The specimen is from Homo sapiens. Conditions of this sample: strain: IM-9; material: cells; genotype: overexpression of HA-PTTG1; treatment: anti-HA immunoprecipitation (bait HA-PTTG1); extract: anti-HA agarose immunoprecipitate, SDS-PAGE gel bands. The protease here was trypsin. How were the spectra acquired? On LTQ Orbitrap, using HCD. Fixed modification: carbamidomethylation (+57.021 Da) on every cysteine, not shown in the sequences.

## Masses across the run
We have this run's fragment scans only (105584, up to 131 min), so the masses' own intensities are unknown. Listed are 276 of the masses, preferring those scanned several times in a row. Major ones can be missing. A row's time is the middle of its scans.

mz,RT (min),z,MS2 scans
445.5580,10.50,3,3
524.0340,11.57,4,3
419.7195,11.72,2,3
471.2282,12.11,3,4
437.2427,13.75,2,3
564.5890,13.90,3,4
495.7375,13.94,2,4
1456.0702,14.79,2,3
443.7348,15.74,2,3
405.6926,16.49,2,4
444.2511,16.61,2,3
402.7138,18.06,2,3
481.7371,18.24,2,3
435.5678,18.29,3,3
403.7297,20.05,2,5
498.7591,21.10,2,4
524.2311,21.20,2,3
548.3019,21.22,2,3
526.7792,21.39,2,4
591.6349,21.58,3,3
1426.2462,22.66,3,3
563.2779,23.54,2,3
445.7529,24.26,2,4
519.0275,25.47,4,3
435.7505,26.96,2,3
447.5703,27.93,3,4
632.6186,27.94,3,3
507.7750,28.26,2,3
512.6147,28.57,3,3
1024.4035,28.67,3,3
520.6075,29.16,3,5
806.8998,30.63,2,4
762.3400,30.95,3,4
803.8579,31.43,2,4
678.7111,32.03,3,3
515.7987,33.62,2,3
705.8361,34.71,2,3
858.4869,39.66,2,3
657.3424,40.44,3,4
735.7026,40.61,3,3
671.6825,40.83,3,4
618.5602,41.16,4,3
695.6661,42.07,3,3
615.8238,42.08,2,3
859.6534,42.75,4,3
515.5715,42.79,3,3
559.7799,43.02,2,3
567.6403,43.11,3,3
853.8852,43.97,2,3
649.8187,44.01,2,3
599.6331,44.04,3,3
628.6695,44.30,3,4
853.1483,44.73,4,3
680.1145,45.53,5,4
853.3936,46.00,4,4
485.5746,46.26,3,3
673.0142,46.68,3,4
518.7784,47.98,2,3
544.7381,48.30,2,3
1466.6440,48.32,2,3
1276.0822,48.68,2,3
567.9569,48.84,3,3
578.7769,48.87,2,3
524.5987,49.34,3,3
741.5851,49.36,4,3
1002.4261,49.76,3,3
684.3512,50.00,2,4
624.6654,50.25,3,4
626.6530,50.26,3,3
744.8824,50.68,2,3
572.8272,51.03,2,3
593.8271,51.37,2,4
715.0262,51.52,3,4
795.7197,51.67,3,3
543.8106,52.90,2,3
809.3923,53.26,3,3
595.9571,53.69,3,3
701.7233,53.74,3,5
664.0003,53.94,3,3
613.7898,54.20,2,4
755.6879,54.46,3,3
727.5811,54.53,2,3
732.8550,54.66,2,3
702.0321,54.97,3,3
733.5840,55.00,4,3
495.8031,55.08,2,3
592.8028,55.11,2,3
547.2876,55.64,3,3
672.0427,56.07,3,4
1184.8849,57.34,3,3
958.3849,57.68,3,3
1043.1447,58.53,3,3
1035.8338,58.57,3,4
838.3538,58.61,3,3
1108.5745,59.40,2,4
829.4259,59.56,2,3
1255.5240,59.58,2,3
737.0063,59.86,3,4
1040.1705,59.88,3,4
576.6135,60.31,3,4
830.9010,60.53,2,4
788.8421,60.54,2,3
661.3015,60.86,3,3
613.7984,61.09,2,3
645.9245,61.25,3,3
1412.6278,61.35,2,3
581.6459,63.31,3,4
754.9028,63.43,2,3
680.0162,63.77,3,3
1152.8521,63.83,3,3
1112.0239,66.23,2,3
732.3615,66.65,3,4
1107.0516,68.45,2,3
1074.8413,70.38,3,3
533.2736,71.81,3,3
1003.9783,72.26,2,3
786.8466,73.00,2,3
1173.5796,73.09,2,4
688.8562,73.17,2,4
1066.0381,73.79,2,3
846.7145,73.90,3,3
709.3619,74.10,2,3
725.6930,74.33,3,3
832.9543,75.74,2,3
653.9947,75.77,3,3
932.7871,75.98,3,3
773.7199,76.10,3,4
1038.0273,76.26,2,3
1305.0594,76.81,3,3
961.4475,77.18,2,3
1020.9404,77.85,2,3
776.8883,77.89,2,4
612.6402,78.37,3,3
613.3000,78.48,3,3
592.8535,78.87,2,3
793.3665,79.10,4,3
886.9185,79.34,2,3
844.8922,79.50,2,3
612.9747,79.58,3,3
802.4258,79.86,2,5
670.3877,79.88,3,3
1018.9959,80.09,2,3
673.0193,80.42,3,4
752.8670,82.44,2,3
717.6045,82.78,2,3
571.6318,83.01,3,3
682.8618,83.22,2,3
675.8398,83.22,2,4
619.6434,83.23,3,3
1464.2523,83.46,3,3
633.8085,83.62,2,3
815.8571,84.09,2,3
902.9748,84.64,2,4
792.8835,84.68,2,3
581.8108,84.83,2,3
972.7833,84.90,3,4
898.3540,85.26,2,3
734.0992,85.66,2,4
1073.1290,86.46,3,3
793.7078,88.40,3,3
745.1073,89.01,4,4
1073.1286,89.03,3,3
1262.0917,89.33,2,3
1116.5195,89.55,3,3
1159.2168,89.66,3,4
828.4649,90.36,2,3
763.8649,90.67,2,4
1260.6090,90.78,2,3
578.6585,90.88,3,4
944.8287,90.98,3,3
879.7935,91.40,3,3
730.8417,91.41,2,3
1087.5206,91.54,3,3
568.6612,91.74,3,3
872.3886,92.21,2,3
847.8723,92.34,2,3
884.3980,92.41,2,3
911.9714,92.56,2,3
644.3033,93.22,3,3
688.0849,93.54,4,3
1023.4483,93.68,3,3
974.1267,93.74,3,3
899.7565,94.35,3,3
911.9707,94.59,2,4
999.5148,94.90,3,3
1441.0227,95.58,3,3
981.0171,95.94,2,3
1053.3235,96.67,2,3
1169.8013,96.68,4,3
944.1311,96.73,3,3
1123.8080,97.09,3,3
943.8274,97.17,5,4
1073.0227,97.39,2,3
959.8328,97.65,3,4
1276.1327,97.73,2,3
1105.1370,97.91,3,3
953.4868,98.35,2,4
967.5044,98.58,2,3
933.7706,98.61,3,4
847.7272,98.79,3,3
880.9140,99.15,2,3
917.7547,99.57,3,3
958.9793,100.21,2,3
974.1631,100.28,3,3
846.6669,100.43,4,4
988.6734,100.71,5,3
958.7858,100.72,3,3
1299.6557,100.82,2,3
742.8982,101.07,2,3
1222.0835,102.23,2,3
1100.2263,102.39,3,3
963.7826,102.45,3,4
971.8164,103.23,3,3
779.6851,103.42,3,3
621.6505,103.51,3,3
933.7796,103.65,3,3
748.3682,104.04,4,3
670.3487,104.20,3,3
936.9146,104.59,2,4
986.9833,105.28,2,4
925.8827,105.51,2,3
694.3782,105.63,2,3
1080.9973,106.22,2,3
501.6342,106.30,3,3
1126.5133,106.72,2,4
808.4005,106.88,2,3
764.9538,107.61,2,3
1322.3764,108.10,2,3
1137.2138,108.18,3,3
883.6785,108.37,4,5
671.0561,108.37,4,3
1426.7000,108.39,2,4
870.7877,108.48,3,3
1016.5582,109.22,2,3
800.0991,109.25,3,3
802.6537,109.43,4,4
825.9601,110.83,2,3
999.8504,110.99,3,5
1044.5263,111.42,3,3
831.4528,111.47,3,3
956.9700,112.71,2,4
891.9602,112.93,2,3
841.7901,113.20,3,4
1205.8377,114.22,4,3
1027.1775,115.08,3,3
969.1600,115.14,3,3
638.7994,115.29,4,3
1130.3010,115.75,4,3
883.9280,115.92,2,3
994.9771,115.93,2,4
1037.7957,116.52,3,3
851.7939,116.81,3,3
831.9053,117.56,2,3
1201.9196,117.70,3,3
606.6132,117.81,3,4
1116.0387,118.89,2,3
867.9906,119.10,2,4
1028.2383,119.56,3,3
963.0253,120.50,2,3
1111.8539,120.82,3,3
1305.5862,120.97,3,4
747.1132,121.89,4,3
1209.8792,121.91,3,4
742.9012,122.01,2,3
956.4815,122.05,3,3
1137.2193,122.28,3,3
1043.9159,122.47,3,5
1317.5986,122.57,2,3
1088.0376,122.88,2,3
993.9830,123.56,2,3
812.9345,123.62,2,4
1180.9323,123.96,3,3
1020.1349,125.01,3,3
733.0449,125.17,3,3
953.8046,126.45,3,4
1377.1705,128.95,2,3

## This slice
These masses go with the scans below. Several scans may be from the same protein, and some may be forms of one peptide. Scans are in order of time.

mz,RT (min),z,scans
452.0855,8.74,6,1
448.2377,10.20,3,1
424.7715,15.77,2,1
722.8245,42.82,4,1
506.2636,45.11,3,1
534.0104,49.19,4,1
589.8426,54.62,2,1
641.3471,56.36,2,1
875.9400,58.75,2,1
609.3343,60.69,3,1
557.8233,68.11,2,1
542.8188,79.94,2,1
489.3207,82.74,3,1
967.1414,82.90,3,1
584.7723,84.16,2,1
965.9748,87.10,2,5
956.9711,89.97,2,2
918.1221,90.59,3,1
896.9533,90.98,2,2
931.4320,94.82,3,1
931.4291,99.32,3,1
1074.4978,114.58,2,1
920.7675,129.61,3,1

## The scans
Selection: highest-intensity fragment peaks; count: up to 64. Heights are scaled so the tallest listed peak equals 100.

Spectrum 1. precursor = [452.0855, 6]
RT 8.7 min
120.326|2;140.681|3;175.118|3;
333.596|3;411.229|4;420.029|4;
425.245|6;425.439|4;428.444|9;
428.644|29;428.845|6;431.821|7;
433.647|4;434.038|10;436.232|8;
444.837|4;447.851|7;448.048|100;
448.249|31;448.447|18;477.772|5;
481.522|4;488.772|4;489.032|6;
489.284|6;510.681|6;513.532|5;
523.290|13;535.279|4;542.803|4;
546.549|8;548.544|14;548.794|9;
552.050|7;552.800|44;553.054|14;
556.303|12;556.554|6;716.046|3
Best hit: unknown

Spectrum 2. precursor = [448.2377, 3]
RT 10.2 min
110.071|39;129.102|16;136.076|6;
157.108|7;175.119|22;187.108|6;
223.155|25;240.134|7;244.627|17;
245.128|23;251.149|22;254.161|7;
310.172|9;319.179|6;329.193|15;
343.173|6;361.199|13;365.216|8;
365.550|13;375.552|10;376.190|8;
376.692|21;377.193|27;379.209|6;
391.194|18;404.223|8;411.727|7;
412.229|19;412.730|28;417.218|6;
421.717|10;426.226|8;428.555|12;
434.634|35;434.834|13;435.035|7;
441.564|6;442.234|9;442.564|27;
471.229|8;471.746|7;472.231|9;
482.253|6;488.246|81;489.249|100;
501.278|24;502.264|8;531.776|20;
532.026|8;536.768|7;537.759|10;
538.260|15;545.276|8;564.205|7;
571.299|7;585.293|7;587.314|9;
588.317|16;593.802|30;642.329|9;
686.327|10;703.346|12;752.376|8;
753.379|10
Best hit: RPGPYDRPGTAR
Confidence in the match: 0.99
Source protein: Heterogeneous nuclear ribonucleoprotein F (HNRNPF, P52597)
Peak labels:
- immonium Y, 136.08
- y1-H2O, 157.11
- y1, 175.12
- b2, 254.16
- y6++, 329.19
- y4, 404.22
- int. RPGT, 412.23
- b7++, 421.72
- precursor-H2O+++, 442.23
- precursor-NH3+++, 442.56
- y5, 501.28
- y10++, 545.28
- b5, 571.30
- y11-NH3++, 585.29
- y11++, 593.80
- b6, 686.33

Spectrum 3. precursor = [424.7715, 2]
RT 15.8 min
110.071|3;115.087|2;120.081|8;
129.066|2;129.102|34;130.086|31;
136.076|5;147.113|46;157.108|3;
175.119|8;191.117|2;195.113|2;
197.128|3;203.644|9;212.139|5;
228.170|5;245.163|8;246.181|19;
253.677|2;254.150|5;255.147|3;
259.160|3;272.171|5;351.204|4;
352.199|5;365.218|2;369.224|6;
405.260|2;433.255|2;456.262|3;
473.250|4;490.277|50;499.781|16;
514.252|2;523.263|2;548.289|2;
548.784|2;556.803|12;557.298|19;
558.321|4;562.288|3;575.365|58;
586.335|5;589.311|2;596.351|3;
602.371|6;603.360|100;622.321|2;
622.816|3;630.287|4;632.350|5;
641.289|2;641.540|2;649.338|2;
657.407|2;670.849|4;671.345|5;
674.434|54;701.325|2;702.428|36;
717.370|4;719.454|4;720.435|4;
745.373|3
Best hit: RYIGIVK
Confidence in the match: 0.98
Source protein: Heterogeneous nuclear ribonucleoprotein F (HNRNPF, P52597)
Peak labels:
- y1-H2O, 129.10
- y1-NH3, 130.09
- immonium Y, 136.08
- y1, 147.11
- y2-H2O, 228.17
- y2, 246.18
- a3, 405.26
- b3, 433.26
- b4-NH3, 473.25
- b4, 490.28
- a5, 575.37
- b5-NH3, 586.34
- b5, 603.36
- a6, 674.43
- b6, 702.43

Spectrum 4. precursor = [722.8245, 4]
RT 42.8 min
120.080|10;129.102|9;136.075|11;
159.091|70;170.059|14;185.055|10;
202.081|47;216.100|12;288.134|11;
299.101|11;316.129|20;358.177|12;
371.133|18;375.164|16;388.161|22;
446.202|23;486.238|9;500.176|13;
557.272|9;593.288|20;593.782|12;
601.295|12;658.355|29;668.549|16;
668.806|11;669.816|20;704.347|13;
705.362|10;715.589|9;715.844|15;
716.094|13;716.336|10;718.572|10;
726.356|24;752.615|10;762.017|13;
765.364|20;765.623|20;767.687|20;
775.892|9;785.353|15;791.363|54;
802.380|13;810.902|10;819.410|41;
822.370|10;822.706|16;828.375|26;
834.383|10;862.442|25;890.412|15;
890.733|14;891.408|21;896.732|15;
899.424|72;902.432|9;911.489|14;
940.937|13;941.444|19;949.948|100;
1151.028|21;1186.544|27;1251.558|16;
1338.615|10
Best hit: SNWEAGN(-17.03)TFTCSVLHEGLHNHHTEK
Confidence in the match: 0.70
Peak labels:
- immonium F, 120.08
- y1-H2O, 129.10
- immonium W, 159.09
- b2-NH3, 185.06
- b2, 202.08
- int. WE-CO, 288.13
- int. WE, 316.13
- y9+++, 358.18
- b3-NH3, 371.13
- b3, 388.16
- b4-NH3, 500.18
- y10++, 601.30
- y11++, 669.82
- y18+++, 716.34
- precursor-NH3++++, 718.57
- y12++, 726.36
- y6, 765.36
- y20+++, 767.69
- y13++, 775.89
- y21+++, 791.36
- y14-NH3++, 810.90
- y14++, 819.41
- y22+++, 834.38
- y15-H2O++, 890.41
- y15++, 899.42
- y7, 902.43
- y16-H2O++, 940.94
- y16-NH3++, 941.44
- y16++, 949.95
- y20++, 1151.03
- y21++, 1186.54
- y11, 1338.62

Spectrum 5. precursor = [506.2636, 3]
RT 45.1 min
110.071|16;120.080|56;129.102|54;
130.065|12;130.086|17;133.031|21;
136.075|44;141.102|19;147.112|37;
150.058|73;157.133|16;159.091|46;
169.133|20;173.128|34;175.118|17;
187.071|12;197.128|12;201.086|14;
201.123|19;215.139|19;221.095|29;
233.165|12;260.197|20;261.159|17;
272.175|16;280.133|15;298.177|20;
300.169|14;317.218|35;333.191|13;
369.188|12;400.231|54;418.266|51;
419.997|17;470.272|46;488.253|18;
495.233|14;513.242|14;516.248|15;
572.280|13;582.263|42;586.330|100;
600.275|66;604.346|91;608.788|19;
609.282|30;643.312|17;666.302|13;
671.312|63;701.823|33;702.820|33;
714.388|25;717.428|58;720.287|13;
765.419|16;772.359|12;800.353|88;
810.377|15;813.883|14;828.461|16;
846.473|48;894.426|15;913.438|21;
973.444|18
Best hit: RPDGSSAELWTGIK
Confidence in the match: 0.99
Source protein: Selenoprotein H (SELENOH, Q8IZQ5)
Peak labels:
- y1-H2O, 129.10
- y1-NH3, 130.09
- y1, 147.11
- immonium W, 159.09
- int. AE, 201.09
- y4-NH3++, 201.12
- y2, 260.20
- int. LW-CO, 272.18
- int. LW, 300.17
- y3, 317.22
- b3, 369.19
- y4, 418.27
- b5-H2O, 495.23
- b5, 513.24
- a6, 572.28
- b6-H2O, 582.26
- y5-H2O, 586.33
- b6, 600.28
- y5, 604.35
- a7, 643.31
- b7, 671.31
- y6, 717.43
- a8, 772.36
- b8, 800.35
- y7-H2O, 828.46
- y7, 846.47
- b9, 913.44

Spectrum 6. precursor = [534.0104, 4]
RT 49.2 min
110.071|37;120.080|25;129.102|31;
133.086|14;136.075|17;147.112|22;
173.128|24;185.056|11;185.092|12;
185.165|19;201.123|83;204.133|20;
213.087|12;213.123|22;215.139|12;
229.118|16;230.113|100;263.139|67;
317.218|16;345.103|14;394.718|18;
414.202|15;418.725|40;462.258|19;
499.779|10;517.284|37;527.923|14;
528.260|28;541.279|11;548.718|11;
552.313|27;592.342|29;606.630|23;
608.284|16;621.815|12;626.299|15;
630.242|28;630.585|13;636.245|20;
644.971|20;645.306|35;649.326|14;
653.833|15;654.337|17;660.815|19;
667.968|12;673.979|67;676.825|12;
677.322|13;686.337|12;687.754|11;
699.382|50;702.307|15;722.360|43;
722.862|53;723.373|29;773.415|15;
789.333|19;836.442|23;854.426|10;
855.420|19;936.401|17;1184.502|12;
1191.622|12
Best hit: LSDCTIHDGAAGVHFIYTR
Confidence in the match: 0.99
Source protein: Heterogeneous nuclear ribonucleoprotein F (HNRNPF, P52597)
Peak labels:
- immonium H, 110.07
- immonium F, 120.08
- immonium Y, 136.08
- a2, 173.13
- b2, 201.12
- y6++, 418.73
- y4, 552.31
- y16+++, 606.63
- y17+++, 644.97
- y17+++ isotope, 645.31
- y12++, 653.83
- y12++ isotope, 654.34
- y18+++, 673.98
- y5, 699.38
- y13++, 722.36
- y13++ isotope, 722.86
- y6, 836.44
- y11, 1191.62

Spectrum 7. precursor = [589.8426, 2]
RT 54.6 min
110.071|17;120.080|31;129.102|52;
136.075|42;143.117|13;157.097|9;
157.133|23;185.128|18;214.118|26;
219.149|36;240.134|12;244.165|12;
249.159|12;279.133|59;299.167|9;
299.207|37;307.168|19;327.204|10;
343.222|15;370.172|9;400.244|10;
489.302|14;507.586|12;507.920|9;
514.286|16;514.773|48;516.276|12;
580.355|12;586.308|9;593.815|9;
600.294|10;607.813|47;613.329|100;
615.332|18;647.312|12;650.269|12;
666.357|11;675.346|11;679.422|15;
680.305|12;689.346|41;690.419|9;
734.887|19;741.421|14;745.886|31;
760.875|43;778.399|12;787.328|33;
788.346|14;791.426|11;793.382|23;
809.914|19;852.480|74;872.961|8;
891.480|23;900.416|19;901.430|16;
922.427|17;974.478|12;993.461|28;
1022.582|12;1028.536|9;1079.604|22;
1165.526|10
Best hit: VGGIYTVLQTK
Confidence in the match: 0.99
Source protein: Glycogen [starch] synthase, muscle (GYS1, P13807) (or a close relative)
Peak labels:
- a2, 129.10
- immonium Y, 136.08
- b2, 157.10
- b3, 214.12
- a4, 299.21
- b4, 327.20
- y4, 489.30
- y7, 852.48
- y9, 1022.58
- y10, 1079.60

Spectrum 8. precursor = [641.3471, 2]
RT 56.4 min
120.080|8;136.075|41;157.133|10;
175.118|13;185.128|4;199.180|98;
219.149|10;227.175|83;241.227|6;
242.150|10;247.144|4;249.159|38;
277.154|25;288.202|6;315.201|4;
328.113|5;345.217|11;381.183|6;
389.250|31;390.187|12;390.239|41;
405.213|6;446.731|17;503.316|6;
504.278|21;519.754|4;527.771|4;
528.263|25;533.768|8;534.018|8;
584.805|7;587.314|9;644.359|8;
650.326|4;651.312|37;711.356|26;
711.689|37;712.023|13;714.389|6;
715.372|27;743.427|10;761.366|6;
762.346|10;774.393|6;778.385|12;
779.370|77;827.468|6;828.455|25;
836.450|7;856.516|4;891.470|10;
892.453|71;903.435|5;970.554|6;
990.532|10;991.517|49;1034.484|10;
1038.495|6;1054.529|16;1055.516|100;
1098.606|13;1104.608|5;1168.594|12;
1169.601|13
Best hit: LIYLMGDSTIR
Confidence in the match: 0.95
Source protein: NXPE family member 4 (NXPE4, Q6UWF7)
Peak labels:
- immonium Y, 136.08
- y1, 175.12
- a2, 199.18
- b2, 227.18
- int. IY-CO, 249.16
- int. IY, 277.15
- y2, 288.20
- y7-H2O++, 381.18
- y3, 389.25
- y7++, 390.19
- b3, 390.24
- y8++, 446.73
- b4, 503.32
- y9-NH3++, 519.75
- y9++, 528.26
- y10++, 584.81
- y7-H2O, 761.37
- y7-NH3, 762.35
- y7, 779.37
- y8, 892.45
- y9-NH3, 1038.50
- y9, 1055.52
- y10, 1168.59
- y10 isotope, 1169.60

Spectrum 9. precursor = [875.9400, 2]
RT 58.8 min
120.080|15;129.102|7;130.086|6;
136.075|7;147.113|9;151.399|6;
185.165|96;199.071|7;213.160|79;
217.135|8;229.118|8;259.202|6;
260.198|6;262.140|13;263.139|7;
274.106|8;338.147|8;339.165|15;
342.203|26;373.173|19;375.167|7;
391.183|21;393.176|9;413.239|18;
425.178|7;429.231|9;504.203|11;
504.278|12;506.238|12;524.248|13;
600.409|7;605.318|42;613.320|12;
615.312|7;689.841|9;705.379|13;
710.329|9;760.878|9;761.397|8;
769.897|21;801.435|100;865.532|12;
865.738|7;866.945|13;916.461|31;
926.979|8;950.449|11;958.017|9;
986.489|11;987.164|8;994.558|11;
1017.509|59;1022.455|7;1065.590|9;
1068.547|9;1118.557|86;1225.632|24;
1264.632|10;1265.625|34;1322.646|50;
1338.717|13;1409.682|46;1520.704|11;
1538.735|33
Best hit: LVESGFTTDPVTIEN(+0.98)K
Confidence in the match: 0.99
Peak labels:
- immonium F, 120.08
- y1-H2O, 129.10
- y1-NH3, 130.09
- y1, 147.11
- a2, 185.17
- b2, 213.16
- int. VE, 229.12
- y2, 262.14
- b3, 342.20
- y3-H2O, 373.17
- y3, 391.18
- int. SGFT, 393.18
- b4, 429.23
- y5, 605.32
- b6-H2O, 615.31
- y7, 801.44
- y8, 916.46
- b9, 950.45
- y9, 1017.51
- y10, 1118.56
- y11, 1265.63
- y12, 1322.65
- y13, 1409.68
- y14-H2O, 1520.70

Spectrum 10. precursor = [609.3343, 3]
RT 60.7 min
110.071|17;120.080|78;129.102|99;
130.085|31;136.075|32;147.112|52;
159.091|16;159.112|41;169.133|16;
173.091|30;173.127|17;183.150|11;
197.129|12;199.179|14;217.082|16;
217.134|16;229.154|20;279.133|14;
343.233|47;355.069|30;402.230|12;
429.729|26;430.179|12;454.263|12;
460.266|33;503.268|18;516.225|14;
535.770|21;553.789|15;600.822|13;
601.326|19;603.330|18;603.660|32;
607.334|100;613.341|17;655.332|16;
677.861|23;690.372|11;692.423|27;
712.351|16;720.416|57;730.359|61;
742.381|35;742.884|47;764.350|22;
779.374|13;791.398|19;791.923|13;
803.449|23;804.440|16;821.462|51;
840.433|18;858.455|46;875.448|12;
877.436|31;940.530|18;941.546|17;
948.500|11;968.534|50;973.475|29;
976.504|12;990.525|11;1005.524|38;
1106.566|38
Best hit: RGFVFITFKEEEPVK
Confidence in the match: 0.99
Source protein: Heterogeneous nuclear ribonucleoprotein A/B (HNRNPAB, Q99729)
Peak labels:
- immonium F, 120.08
- y1-H2O, 129.10
- y1-NH3, 130.09
- y1, 147.11
- int. PV-CO, 169.13
- int. PV, 197.13
- y2-NH3, 229.15
- y3, 343.23
- b7-H2O++, 402.23
- y7++, 429.73
- y4-H2O, 454.26
- b4, 460.27
- y8++, 503.27
- int. KEEE, 516.23
- y9++, 553.79
- y5, 601.33
- precursor-H2O+++, 603.33
- precursor-NH3+++, 603.66
- b5, 607.33
- b10++, 613.34
- b11++, 677.86
- a6, 692.42
- y6-H2O, 712.35
- b6, 720.42
- y6, 730.36
- b12++, 742.38
- b12++ isotope, 742.88
- b7-H2O, 803.45
- b7-NH3, 804.44
- b7, 821.46
- b14++, 840.43
- y7, 858.46
- b8, 968.53
- y8, 1005.52
- y9, 1106.57

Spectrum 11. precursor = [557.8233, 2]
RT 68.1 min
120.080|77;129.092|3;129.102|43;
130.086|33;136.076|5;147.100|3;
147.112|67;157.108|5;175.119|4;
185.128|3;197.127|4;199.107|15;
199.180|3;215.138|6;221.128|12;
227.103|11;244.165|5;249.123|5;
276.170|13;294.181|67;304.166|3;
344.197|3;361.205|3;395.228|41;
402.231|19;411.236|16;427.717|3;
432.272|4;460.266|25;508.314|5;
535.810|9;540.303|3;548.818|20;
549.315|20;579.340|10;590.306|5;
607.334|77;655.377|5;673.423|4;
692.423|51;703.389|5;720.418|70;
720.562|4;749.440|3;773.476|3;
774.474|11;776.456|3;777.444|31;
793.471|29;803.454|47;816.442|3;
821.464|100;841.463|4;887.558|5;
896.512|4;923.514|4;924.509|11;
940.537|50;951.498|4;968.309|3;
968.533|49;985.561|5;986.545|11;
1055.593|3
Compared with scan 10, this peptide measures about 711.35 Da lighter. Shared peaks include scan 10's b4, b5, b6, b7, b8 and y1. Moved by the same mass: scan 10's y8 to 294.18 (y2 here).
Best hit: RGFVFITFK
Confidence in the match: 0.99
Source protein: Heterogeneous nuclear ribonucleoprotein A/B (HNRNPAB, Q99729)
Peak labels:
- immonium F, 120.08
- y1-H2O, 129.10
- y1-NH3, 130.09
- y1, 147.11
- int. IT-H2O, 197.13
- int. IT, 215.14
- int. TF-CO, 221.13
- int. TF, 249.12
- y2-H2O, 276.17
- y2, 294.18
- int. GFV, 304.17
- y3, 395.23
- b7-H2O++, 402.23
- b7++, 411.24
- a4, 432.27
- b4, 460.27
- y4, 508.31
- precursor-H2O++, 548.82
- precursor-NH3++, 549.32
- a5, 579.34
- b5-NH3, 590.31
- b5, 607.33
- y5, 655.38
- a6, 692.42
- b6-NH3, 703.39
- b6, 720.42
- a7, 793.47
- b7-H2O, 803.45
- b7, 821.46
- a8, 940.54
- b8, 968.53

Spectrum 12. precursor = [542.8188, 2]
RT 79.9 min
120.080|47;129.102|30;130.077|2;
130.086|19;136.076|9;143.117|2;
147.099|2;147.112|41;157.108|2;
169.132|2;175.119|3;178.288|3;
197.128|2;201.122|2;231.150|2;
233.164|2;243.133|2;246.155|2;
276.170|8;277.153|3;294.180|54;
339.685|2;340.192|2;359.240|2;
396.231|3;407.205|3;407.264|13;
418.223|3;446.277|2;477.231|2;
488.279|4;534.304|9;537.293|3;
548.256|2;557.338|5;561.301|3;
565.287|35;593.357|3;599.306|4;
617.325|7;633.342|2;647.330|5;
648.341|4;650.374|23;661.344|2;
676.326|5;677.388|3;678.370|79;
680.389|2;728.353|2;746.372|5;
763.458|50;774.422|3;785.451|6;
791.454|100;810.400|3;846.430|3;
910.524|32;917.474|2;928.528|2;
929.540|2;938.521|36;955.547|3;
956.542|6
Best hit: RGFGFILFK
Confidence in the match: 0.99
Source protein: Heterogeneous nuclear ribonucleoprotein A/B (HNRNPAB, Q99729)
Peak labels:
- immonium F, 120.08
- y1-H2O, 129.10
- y1-NH3, 130.09
- y1, 147.11
- y2-H2O, 276.17
- y2-NH3, 277.15
- y2, 294.18
- b6++, 339.69
- b7++, 396.23
- y3, 407.26
- b4, 418.22
- precursor-NH3++, 534.30
- a5, 537.29
- b5-NH3, 548.26
- b5, 565.29
- a6, 650.37
- b6-NH3, 661.34
- b6, 678.37
- a7, 763.46
- b7-NH3, 774.42
- b7, 791.45
- a8, 910.52
- y8, 928.53
- b8, 938.52

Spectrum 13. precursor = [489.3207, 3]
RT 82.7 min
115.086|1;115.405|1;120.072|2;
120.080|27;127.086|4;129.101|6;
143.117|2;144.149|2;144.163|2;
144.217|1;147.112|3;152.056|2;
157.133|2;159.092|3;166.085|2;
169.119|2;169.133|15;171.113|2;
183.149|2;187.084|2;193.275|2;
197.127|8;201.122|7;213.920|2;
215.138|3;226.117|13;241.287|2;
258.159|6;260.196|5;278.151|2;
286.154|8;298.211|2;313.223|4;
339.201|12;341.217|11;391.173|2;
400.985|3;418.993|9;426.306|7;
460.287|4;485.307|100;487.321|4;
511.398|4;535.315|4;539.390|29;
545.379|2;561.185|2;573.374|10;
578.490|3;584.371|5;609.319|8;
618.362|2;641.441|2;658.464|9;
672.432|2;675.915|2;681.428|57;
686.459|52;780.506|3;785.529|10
Best hit: KAIIIFVPVPQLK
Confidence in the match: 0.99
Source protein: Small ribosomal subunit protein eS7 (RPS7, P62081)
Peak labels:
- immonium F, 120.08
- y1-H2O, 129.10
- y1, 147.11
- int. VP-CO, 169.13
- int. VP, 197.13
- int. PQ, 226.12
- y2, 260.20
- int. AII, 298.21
- b3, 313.22
- int. PQL, 339.20
- y6++, 341.22
- b4, 426.31
- y4, 485.31
- a5, 511.40
- b5, 539.39
- y5, 584.37
- a6, 658.46
- y6, 681.43
- b6, 686.46
- b7, 785.53

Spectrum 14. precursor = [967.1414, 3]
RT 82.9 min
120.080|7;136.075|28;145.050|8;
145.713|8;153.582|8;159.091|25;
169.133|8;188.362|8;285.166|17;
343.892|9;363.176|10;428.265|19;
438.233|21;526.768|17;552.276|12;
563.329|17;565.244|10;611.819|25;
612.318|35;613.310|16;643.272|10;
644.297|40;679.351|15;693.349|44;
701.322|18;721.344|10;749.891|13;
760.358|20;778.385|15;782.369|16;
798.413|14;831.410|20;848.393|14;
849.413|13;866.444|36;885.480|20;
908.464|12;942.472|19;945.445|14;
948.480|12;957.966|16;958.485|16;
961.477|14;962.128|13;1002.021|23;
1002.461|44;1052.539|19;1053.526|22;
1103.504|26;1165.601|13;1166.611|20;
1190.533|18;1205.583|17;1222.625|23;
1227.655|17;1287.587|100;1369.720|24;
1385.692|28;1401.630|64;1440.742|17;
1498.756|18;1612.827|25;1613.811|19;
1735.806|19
Best hit: QRPGQGLEWIGRIHPSDSDTNYNQK picked at isotope +3
Confidence in the match: 0.50
Lower-ranked matches: QRPGQGLEWIGRIHPSDSDTN(+0.98)YNQK picked at isotope +2 (prob. 0.15)
Peak labels for the leading candidate:
- immonium Y, 136.08
- immonium W, 159.09
- b2, 285.17
- b9++, 526.77
- y4, 552.28
- b11++, 611.82
- b11++ isotope, 612.32
- b8-NH3, 849.41
- b8, 866.44
- b10, 1165.60
- b10 isotope, 1166.61
- b11, 1222.63

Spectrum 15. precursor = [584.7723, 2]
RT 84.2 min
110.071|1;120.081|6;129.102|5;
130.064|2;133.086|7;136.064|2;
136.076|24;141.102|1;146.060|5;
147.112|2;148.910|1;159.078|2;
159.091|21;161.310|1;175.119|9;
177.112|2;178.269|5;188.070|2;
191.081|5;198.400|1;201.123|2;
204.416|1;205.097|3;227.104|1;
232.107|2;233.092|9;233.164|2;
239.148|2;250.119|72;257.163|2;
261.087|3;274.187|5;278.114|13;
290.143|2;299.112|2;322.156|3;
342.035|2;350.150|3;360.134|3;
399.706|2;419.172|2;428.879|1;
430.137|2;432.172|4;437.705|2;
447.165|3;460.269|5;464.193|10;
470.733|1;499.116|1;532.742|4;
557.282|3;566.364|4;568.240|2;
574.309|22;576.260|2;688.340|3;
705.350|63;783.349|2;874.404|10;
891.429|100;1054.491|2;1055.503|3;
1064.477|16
Best hit: NYWMNWVR
Confidence in the match: 0.99
Peak labels:
- immonium Y, 136.08
- immonium W, 159.09
- y1, 175.12
- a2, 250.12
- y2-NH3, 257.16
- b2-NH3, 261.09
- y2, 274.19
- b2, 278.11
- int. YW-CO, 322.16
- int. YW, 350.15
- int. WMN, 432.17
- y6-NH3++, 437.71
- b3-NH3, 447.17
- y3, 460.27
- b3, 464.19
- y4-NH3, 557.28
- y4, 574.31
- precursor-NH3++, 576.26
- y5, 705.35
- y6-NH3, 874.40
- y6, 891.43
- y7, 1054.49

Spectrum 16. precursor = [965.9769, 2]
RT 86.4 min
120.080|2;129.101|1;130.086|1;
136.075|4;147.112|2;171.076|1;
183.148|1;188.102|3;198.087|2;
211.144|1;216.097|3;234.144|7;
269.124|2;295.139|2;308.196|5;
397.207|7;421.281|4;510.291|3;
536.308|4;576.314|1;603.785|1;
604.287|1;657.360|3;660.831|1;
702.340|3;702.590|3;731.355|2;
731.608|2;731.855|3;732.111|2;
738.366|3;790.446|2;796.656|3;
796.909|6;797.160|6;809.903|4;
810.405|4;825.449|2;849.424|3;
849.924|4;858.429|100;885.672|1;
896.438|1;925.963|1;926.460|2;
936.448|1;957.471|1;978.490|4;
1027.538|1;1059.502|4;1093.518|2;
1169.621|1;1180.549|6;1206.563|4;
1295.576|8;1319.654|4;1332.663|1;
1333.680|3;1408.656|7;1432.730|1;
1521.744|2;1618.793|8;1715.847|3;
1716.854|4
Best hit: NTPPILDSDGTYFLYSK
Confidence in the match: 0.99
Peak labels:
- immonium F, 120.08
- y1-H2O, 129.10
- y1-NH3, 130.09
- immonium Y, 136.08
- y1, 147.11
- int. PI-CO, 183.15
- a2, 188.10
- b2-H2O, 198.09
- int. PI, 211.14
- b2, 216.10
- y2, 234.14
- b3-H2O, 295.14
- int. PPI, 308.20
- y3, 397.21
- int. PPIL, 421.28
- y4, 510.29
- int. PPILD, 536.31
- y5, 657.36
- y14++, 809.90
- y14++ isotope, 810.41
- y15-H2O++, 849.42
- y15-H2O++ isotope, 849.92
- y15++, 858.43
- y8, 978.49
- y9, 1093.52
- y10, 1180.55
- y11, 1295.58
- y12, 1408.66
- y13, 1521.74
- y14, 1618.79
- y15, 1715.85
- y15 isotope, 1716.85

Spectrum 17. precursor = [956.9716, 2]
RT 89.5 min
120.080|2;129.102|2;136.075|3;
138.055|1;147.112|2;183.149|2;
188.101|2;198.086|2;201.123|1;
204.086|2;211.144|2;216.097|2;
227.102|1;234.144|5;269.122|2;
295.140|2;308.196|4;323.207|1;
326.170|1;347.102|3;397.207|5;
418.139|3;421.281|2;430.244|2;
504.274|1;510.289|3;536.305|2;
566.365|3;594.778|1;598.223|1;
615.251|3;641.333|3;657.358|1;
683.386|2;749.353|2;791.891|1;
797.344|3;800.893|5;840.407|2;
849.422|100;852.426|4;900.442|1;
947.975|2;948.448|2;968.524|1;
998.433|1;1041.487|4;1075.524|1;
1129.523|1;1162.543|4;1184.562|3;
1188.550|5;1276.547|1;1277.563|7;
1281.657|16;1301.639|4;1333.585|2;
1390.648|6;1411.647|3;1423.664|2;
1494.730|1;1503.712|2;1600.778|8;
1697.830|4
Best hit: NTPPILDSD(-18.01)GTYFLYSK
Confidence in the match: 0.45
Lower-ranked matches: NTPPILDSDGT(-18.01)YFLYSK (prob. 0.25); NTPPILDS(-18.01)DGTYFLYSK (prob. 0.15)
Peak labels for the leading candidate:
- immonium F, 120.08
- y1-H2O, 129.10
- immonium Y, 136.08
- y1, 147.11
- int. PI-CO, 183.15
- a2, 188.10
- b2-H2O, 198.09
- int. PI, 211.14
- b2, 216.10
- y2, 234.14
- b3-H2O, 295.14
- int. PPI, 308.20
- y3, 397.21
- int. PPIL, 421.28
- y4, 510.29
- int. PPILD, 536.31
- y5, 657.36
- y14-H2O++, 791.89
- y14++, 800.89
- y15++, 849.42
- precursor-NH3++, 948.45
- y10, 1162.54
- y11, 1277.56
- y12, 1390.65
- y14, 1600.78
- y15, 1697.83

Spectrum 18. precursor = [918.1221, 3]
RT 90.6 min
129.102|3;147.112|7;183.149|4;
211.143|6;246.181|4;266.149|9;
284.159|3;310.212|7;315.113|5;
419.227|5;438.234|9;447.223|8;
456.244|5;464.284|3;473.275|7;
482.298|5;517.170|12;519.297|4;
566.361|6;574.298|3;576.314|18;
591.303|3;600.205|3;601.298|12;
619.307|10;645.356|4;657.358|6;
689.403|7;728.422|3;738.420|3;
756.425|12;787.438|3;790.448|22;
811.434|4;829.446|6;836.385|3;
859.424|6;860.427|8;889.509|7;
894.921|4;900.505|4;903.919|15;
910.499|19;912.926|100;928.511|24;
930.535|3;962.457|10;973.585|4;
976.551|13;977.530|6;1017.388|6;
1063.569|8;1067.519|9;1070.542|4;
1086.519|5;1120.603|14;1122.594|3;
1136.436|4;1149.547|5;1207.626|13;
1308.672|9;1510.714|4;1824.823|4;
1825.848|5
Best hit: TAPSVYPLVPGCSDTSGSSVTLGCLVK
Confidence in the match: 0.99
Peak labels:
- y1-H2O, 129.10
- y1, 147.11
- int. PL-CO, 183.15
- int. PL, 211.14
- y2, 246.18
- int. PSV-H2O, 266.15
- int. PSV, 284.16
- int. PLV, 310.21
- int. PGC, 315.11
- b5-H2O, 438.23
- int. PSVY, 447.22
- b5, 456.24
- int. PLVPG, 464.28
- int. VYPL, 473.28
- int. PGCSD, 517.17
- y4, 519.30
- y5, 576.31
- b6-H2O, 601.30
- b6, 619.31
- int. PSVYPL, 657.36
- y6, 689.40
- y7, 790.45
- b8-H2O, 811.43
- b8, 829.45
- y8, 889.51
- y18-H2O++, 903.92
- b9-H2O, 910.50
- y18++, 912.93
- b9, 928.51
- y19++, 962.46
- y9, 976.55
- y10, 1063.57
- y21++, 1067.52
- y11, 1120.60
- y12, 1207.63
- y13, 1308.67
- y15, 1510.71
- y18, 1824.82

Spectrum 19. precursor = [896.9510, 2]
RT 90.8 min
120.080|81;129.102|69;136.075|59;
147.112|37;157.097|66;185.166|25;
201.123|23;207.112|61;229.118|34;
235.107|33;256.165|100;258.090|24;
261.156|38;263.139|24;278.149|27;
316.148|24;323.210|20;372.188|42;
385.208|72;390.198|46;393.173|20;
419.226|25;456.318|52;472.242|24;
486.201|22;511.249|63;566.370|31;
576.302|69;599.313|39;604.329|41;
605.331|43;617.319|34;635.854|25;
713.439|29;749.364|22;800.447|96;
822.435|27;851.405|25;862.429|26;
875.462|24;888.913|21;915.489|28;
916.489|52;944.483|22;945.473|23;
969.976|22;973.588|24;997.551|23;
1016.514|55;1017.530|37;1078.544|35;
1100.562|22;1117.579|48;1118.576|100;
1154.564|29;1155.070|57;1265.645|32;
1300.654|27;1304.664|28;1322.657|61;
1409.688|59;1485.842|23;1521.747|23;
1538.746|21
Best hit: (+43.01)-LVESGFTTDPVTIENK
Confidence in the match: 0.90
Peak labels:
- immonium F, 120.08
- a1, 129.10
- y1, 147.11
- b1, 157.10
- b2, 256.17
- y2, 261.16
- int. VES, 316.15
- y3-H2O, 372.19
- b3, 385.21
- y3, 390.20
- int. SGFT, 393.17
- b4, 472.24
- b5-H2O, 511.25
- y5, 604.33
- y7, 800.45
- y8, 915.49
- y9, 1016.51
- y10-NH3, 1100.56
- y10, 1117.58

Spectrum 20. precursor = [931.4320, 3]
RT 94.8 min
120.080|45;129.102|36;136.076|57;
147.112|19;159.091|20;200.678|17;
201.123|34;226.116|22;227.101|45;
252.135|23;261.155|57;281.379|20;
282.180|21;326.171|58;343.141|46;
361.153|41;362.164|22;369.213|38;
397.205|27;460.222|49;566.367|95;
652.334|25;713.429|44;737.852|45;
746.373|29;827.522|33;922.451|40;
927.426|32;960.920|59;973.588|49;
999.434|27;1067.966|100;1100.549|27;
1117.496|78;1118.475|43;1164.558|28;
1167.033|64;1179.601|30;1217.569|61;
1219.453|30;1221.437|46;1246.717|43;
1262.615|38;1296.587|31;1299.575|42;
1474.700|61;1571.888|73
Best hit: VTCVVVDVSEDDPDVHVSW(+31.99)FVDNK
Confidence in the match: 0.35
Peak labels:
- immonium F, 120.08
- y1-H2O, 129.10
- y1, 147.11
- immonium W, 159.09
- b2, 201.12
- y2, 261.16
- b3-H2O, 343.14
- b3, 361.15
- b4, 460.22
- y12++, 737.85
- y7, 927.43
- y16++, 960.92
- y18++, 1067.97
- y19++, 1117.50
- y20++, 1167.03
- y10, 1262.62
- y22++, 1296.59
- y12, 1474.70

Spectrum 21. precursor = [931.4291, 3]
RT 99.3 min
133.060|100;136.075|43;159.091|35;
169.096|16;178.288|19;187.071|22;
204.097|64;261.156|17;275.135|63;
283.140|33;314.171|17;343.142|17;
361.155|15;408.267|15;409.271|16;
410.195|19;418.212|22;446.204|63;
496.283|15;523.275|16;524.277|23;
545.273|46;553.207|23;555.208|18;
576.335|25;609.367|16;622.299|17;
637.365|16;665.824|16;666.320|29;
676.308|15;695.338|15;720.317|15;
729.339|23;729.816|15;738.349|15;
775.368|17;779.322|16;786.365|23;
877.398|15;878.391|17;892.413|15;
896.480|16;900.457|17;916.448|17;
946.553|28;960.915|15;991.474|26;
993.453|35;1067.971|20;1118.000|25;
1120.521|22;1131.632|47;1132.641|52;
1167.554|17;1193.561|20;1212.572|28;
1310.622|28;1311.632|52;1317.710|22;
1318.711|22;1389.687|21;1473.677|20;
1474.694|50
Best hit: unknown

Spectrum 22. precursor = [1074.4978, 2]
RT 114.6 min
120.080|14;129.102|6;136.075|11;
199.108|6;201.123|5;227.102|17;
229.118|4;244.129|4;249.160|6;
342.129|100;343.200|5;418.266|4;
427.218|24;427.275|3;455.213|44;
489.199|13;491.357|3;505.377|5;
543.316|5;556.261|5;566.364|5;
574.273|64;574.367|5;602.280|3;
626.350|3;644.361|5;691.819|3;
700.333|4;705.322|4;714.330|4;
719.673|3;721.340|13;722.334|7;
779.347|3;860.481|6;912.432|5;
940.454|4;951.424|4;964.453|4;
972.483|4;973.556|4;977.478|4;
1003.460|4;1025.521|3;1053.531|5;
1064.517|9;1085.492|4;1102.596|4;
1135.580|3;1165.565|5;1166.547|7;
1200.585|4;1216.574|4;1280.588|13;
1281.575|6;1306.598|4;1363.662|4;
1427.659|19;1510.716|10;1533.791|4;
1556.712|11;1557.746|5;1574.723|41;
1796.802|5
Best hit: DKVSLTCM(+15.99)ITDFFPEDIT
Confidence in the match: 0.99
Peak labels:
- immonium F, 120.08
- b2-NH3, 227.10
- b2, 244.13
- int. PED, 342.13
- b3, 343.20
- int. PEDI, 455.21
- int. FPED, 489.20
- b5, 543.32
- y5-H2O, 556.26
- y5, 574.27
- b6-H2O, 626.35
- b6, 644.36
- b12-H2O++, 705.32
- b12++, 714.33
- y6, 721.34
- b13-NH3++, 779.35
- b8, 951.42
- b9, 1064.52
- b10, 1165.57
- b11, 1280.59
- b12-CH4SO, 1363.66
- b12, 1427.66
- b13-H2O, 1556.71
- b13, 1574.72

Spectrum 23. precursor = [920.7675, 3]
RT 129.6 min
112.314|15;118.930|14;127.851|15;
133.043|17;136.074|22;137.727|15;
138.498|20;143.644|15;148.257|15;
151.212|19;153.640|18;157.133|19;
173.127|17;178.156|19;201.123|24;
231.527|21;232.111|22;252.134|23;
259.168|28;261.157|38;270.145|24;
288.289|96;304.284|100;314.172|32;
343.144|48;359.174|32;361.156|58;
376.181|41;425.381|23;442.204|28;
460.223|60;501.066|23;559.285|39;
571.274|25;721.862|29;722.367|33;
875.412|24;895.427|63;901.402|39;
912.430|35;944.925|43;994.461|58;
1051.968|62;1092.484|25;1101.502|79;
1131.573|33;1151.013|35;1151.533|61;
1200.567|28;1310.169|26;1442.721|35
Best hit: VTCVVVDVSEDDPDVHVSWFVDNK
Confidence in the match: 0.99
Peak labels:
- immonium C(cam), 133.04
- a2, 173.13
- b2, 201.12
- y2, 261.16
- int. VVD, 314.17
- b3-H2O, 343.14
- int. CVV, 359.17
- b3, 361.16
- y3, 376.18
- b4-H2O, 442.20
- b4, 460.22
- b5, 559.29
- y12++, 721.86
- y12++ isotope, 722.37
- y7, 895.43
- y15++, 901.40
- y16++, 944.93
- y17++, 994.46
- y18++, 1051.97
- y19-H2O++, 1092.48
- y19++, 1101.50
- y9, 1131.57
- y21++, 1200.57
- y12, 1442.72

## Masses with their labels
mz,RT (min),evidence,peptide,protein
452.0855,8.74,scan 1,unknown,-
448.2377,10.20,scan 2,RPGPYDRPGTAR,HNRNPF
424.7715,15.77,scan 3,RYIGIVK,HNRNPF
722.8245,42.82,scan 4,SNWEAGN(-17.03)TFTCSVLHEGLHNHHTEK (uncertain),-
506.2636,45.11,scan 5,RPDGSSAELWTGIK,SELENOH
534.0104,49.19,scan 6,LSDCTIHDGAAGVHFIYTR,HNRNPF
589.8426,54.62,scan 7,VGGIYTVLQTK,GYS1 (or a close relative)
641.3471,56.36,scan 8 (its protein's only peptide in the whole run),LIYLMGDSTIR,NXPE4 (rests on one peptide)
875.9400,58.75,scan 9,LVESGFTTDPVTIEN(+0.98)K,-
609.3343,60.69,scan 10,RGFVFITFKEEEPVK,HNRNPAB
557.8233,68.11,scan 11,RGFVFITFK,HNRNPAB
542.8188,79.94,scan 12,RGFGFILFK,HNRNPAB
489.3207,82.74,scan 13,KAIIIFVPVPQLK,RPS7
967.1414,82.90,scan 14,QRPGQGLEWIGRIHPSDSDTNYNQK picked at isotope +3 (only a guess),-
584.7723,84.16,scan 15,NYWMNWVR,-
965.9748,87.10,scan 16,NTPPILDSDGTYFLYSK,-
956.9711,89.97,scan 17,NTPPILDSD(-18.01)GTYFLYSK (site uncertain),-
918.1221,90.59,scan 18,TAPSVYPLVPGCSDTSGSSVTLGCLVK,-
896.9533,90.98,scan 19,(+43.01)-LVESGFTTDPVTIENK,-
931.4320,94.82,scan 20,VTCVVVDVSEDDPDVHVSW(+31.99)FVDNK (only a guess),-
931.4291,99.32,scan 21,unknown,-
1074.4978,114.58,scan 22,DKVSLTCM(+15.99)ITDFFPEDIT,-
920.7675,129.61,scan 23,VTCVVVDVSEDDPDVHVSWFVDNK,-

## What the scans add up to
- Scans 2, 3 and 6: 3 peptides of Heterogeneous nuclear ribonucleoprotein F (HNRNPF, P52597). These scans cover residues 31-49 and 206-224 of its 415 residues.
- Scans 10, 11 and 12: 3 peptides of Heterogeneous nuclear ribonucleoprotein A/B (HNRNPAB, Q99729). These scans cover residues 110-118 and 195-209 of its 332 residues.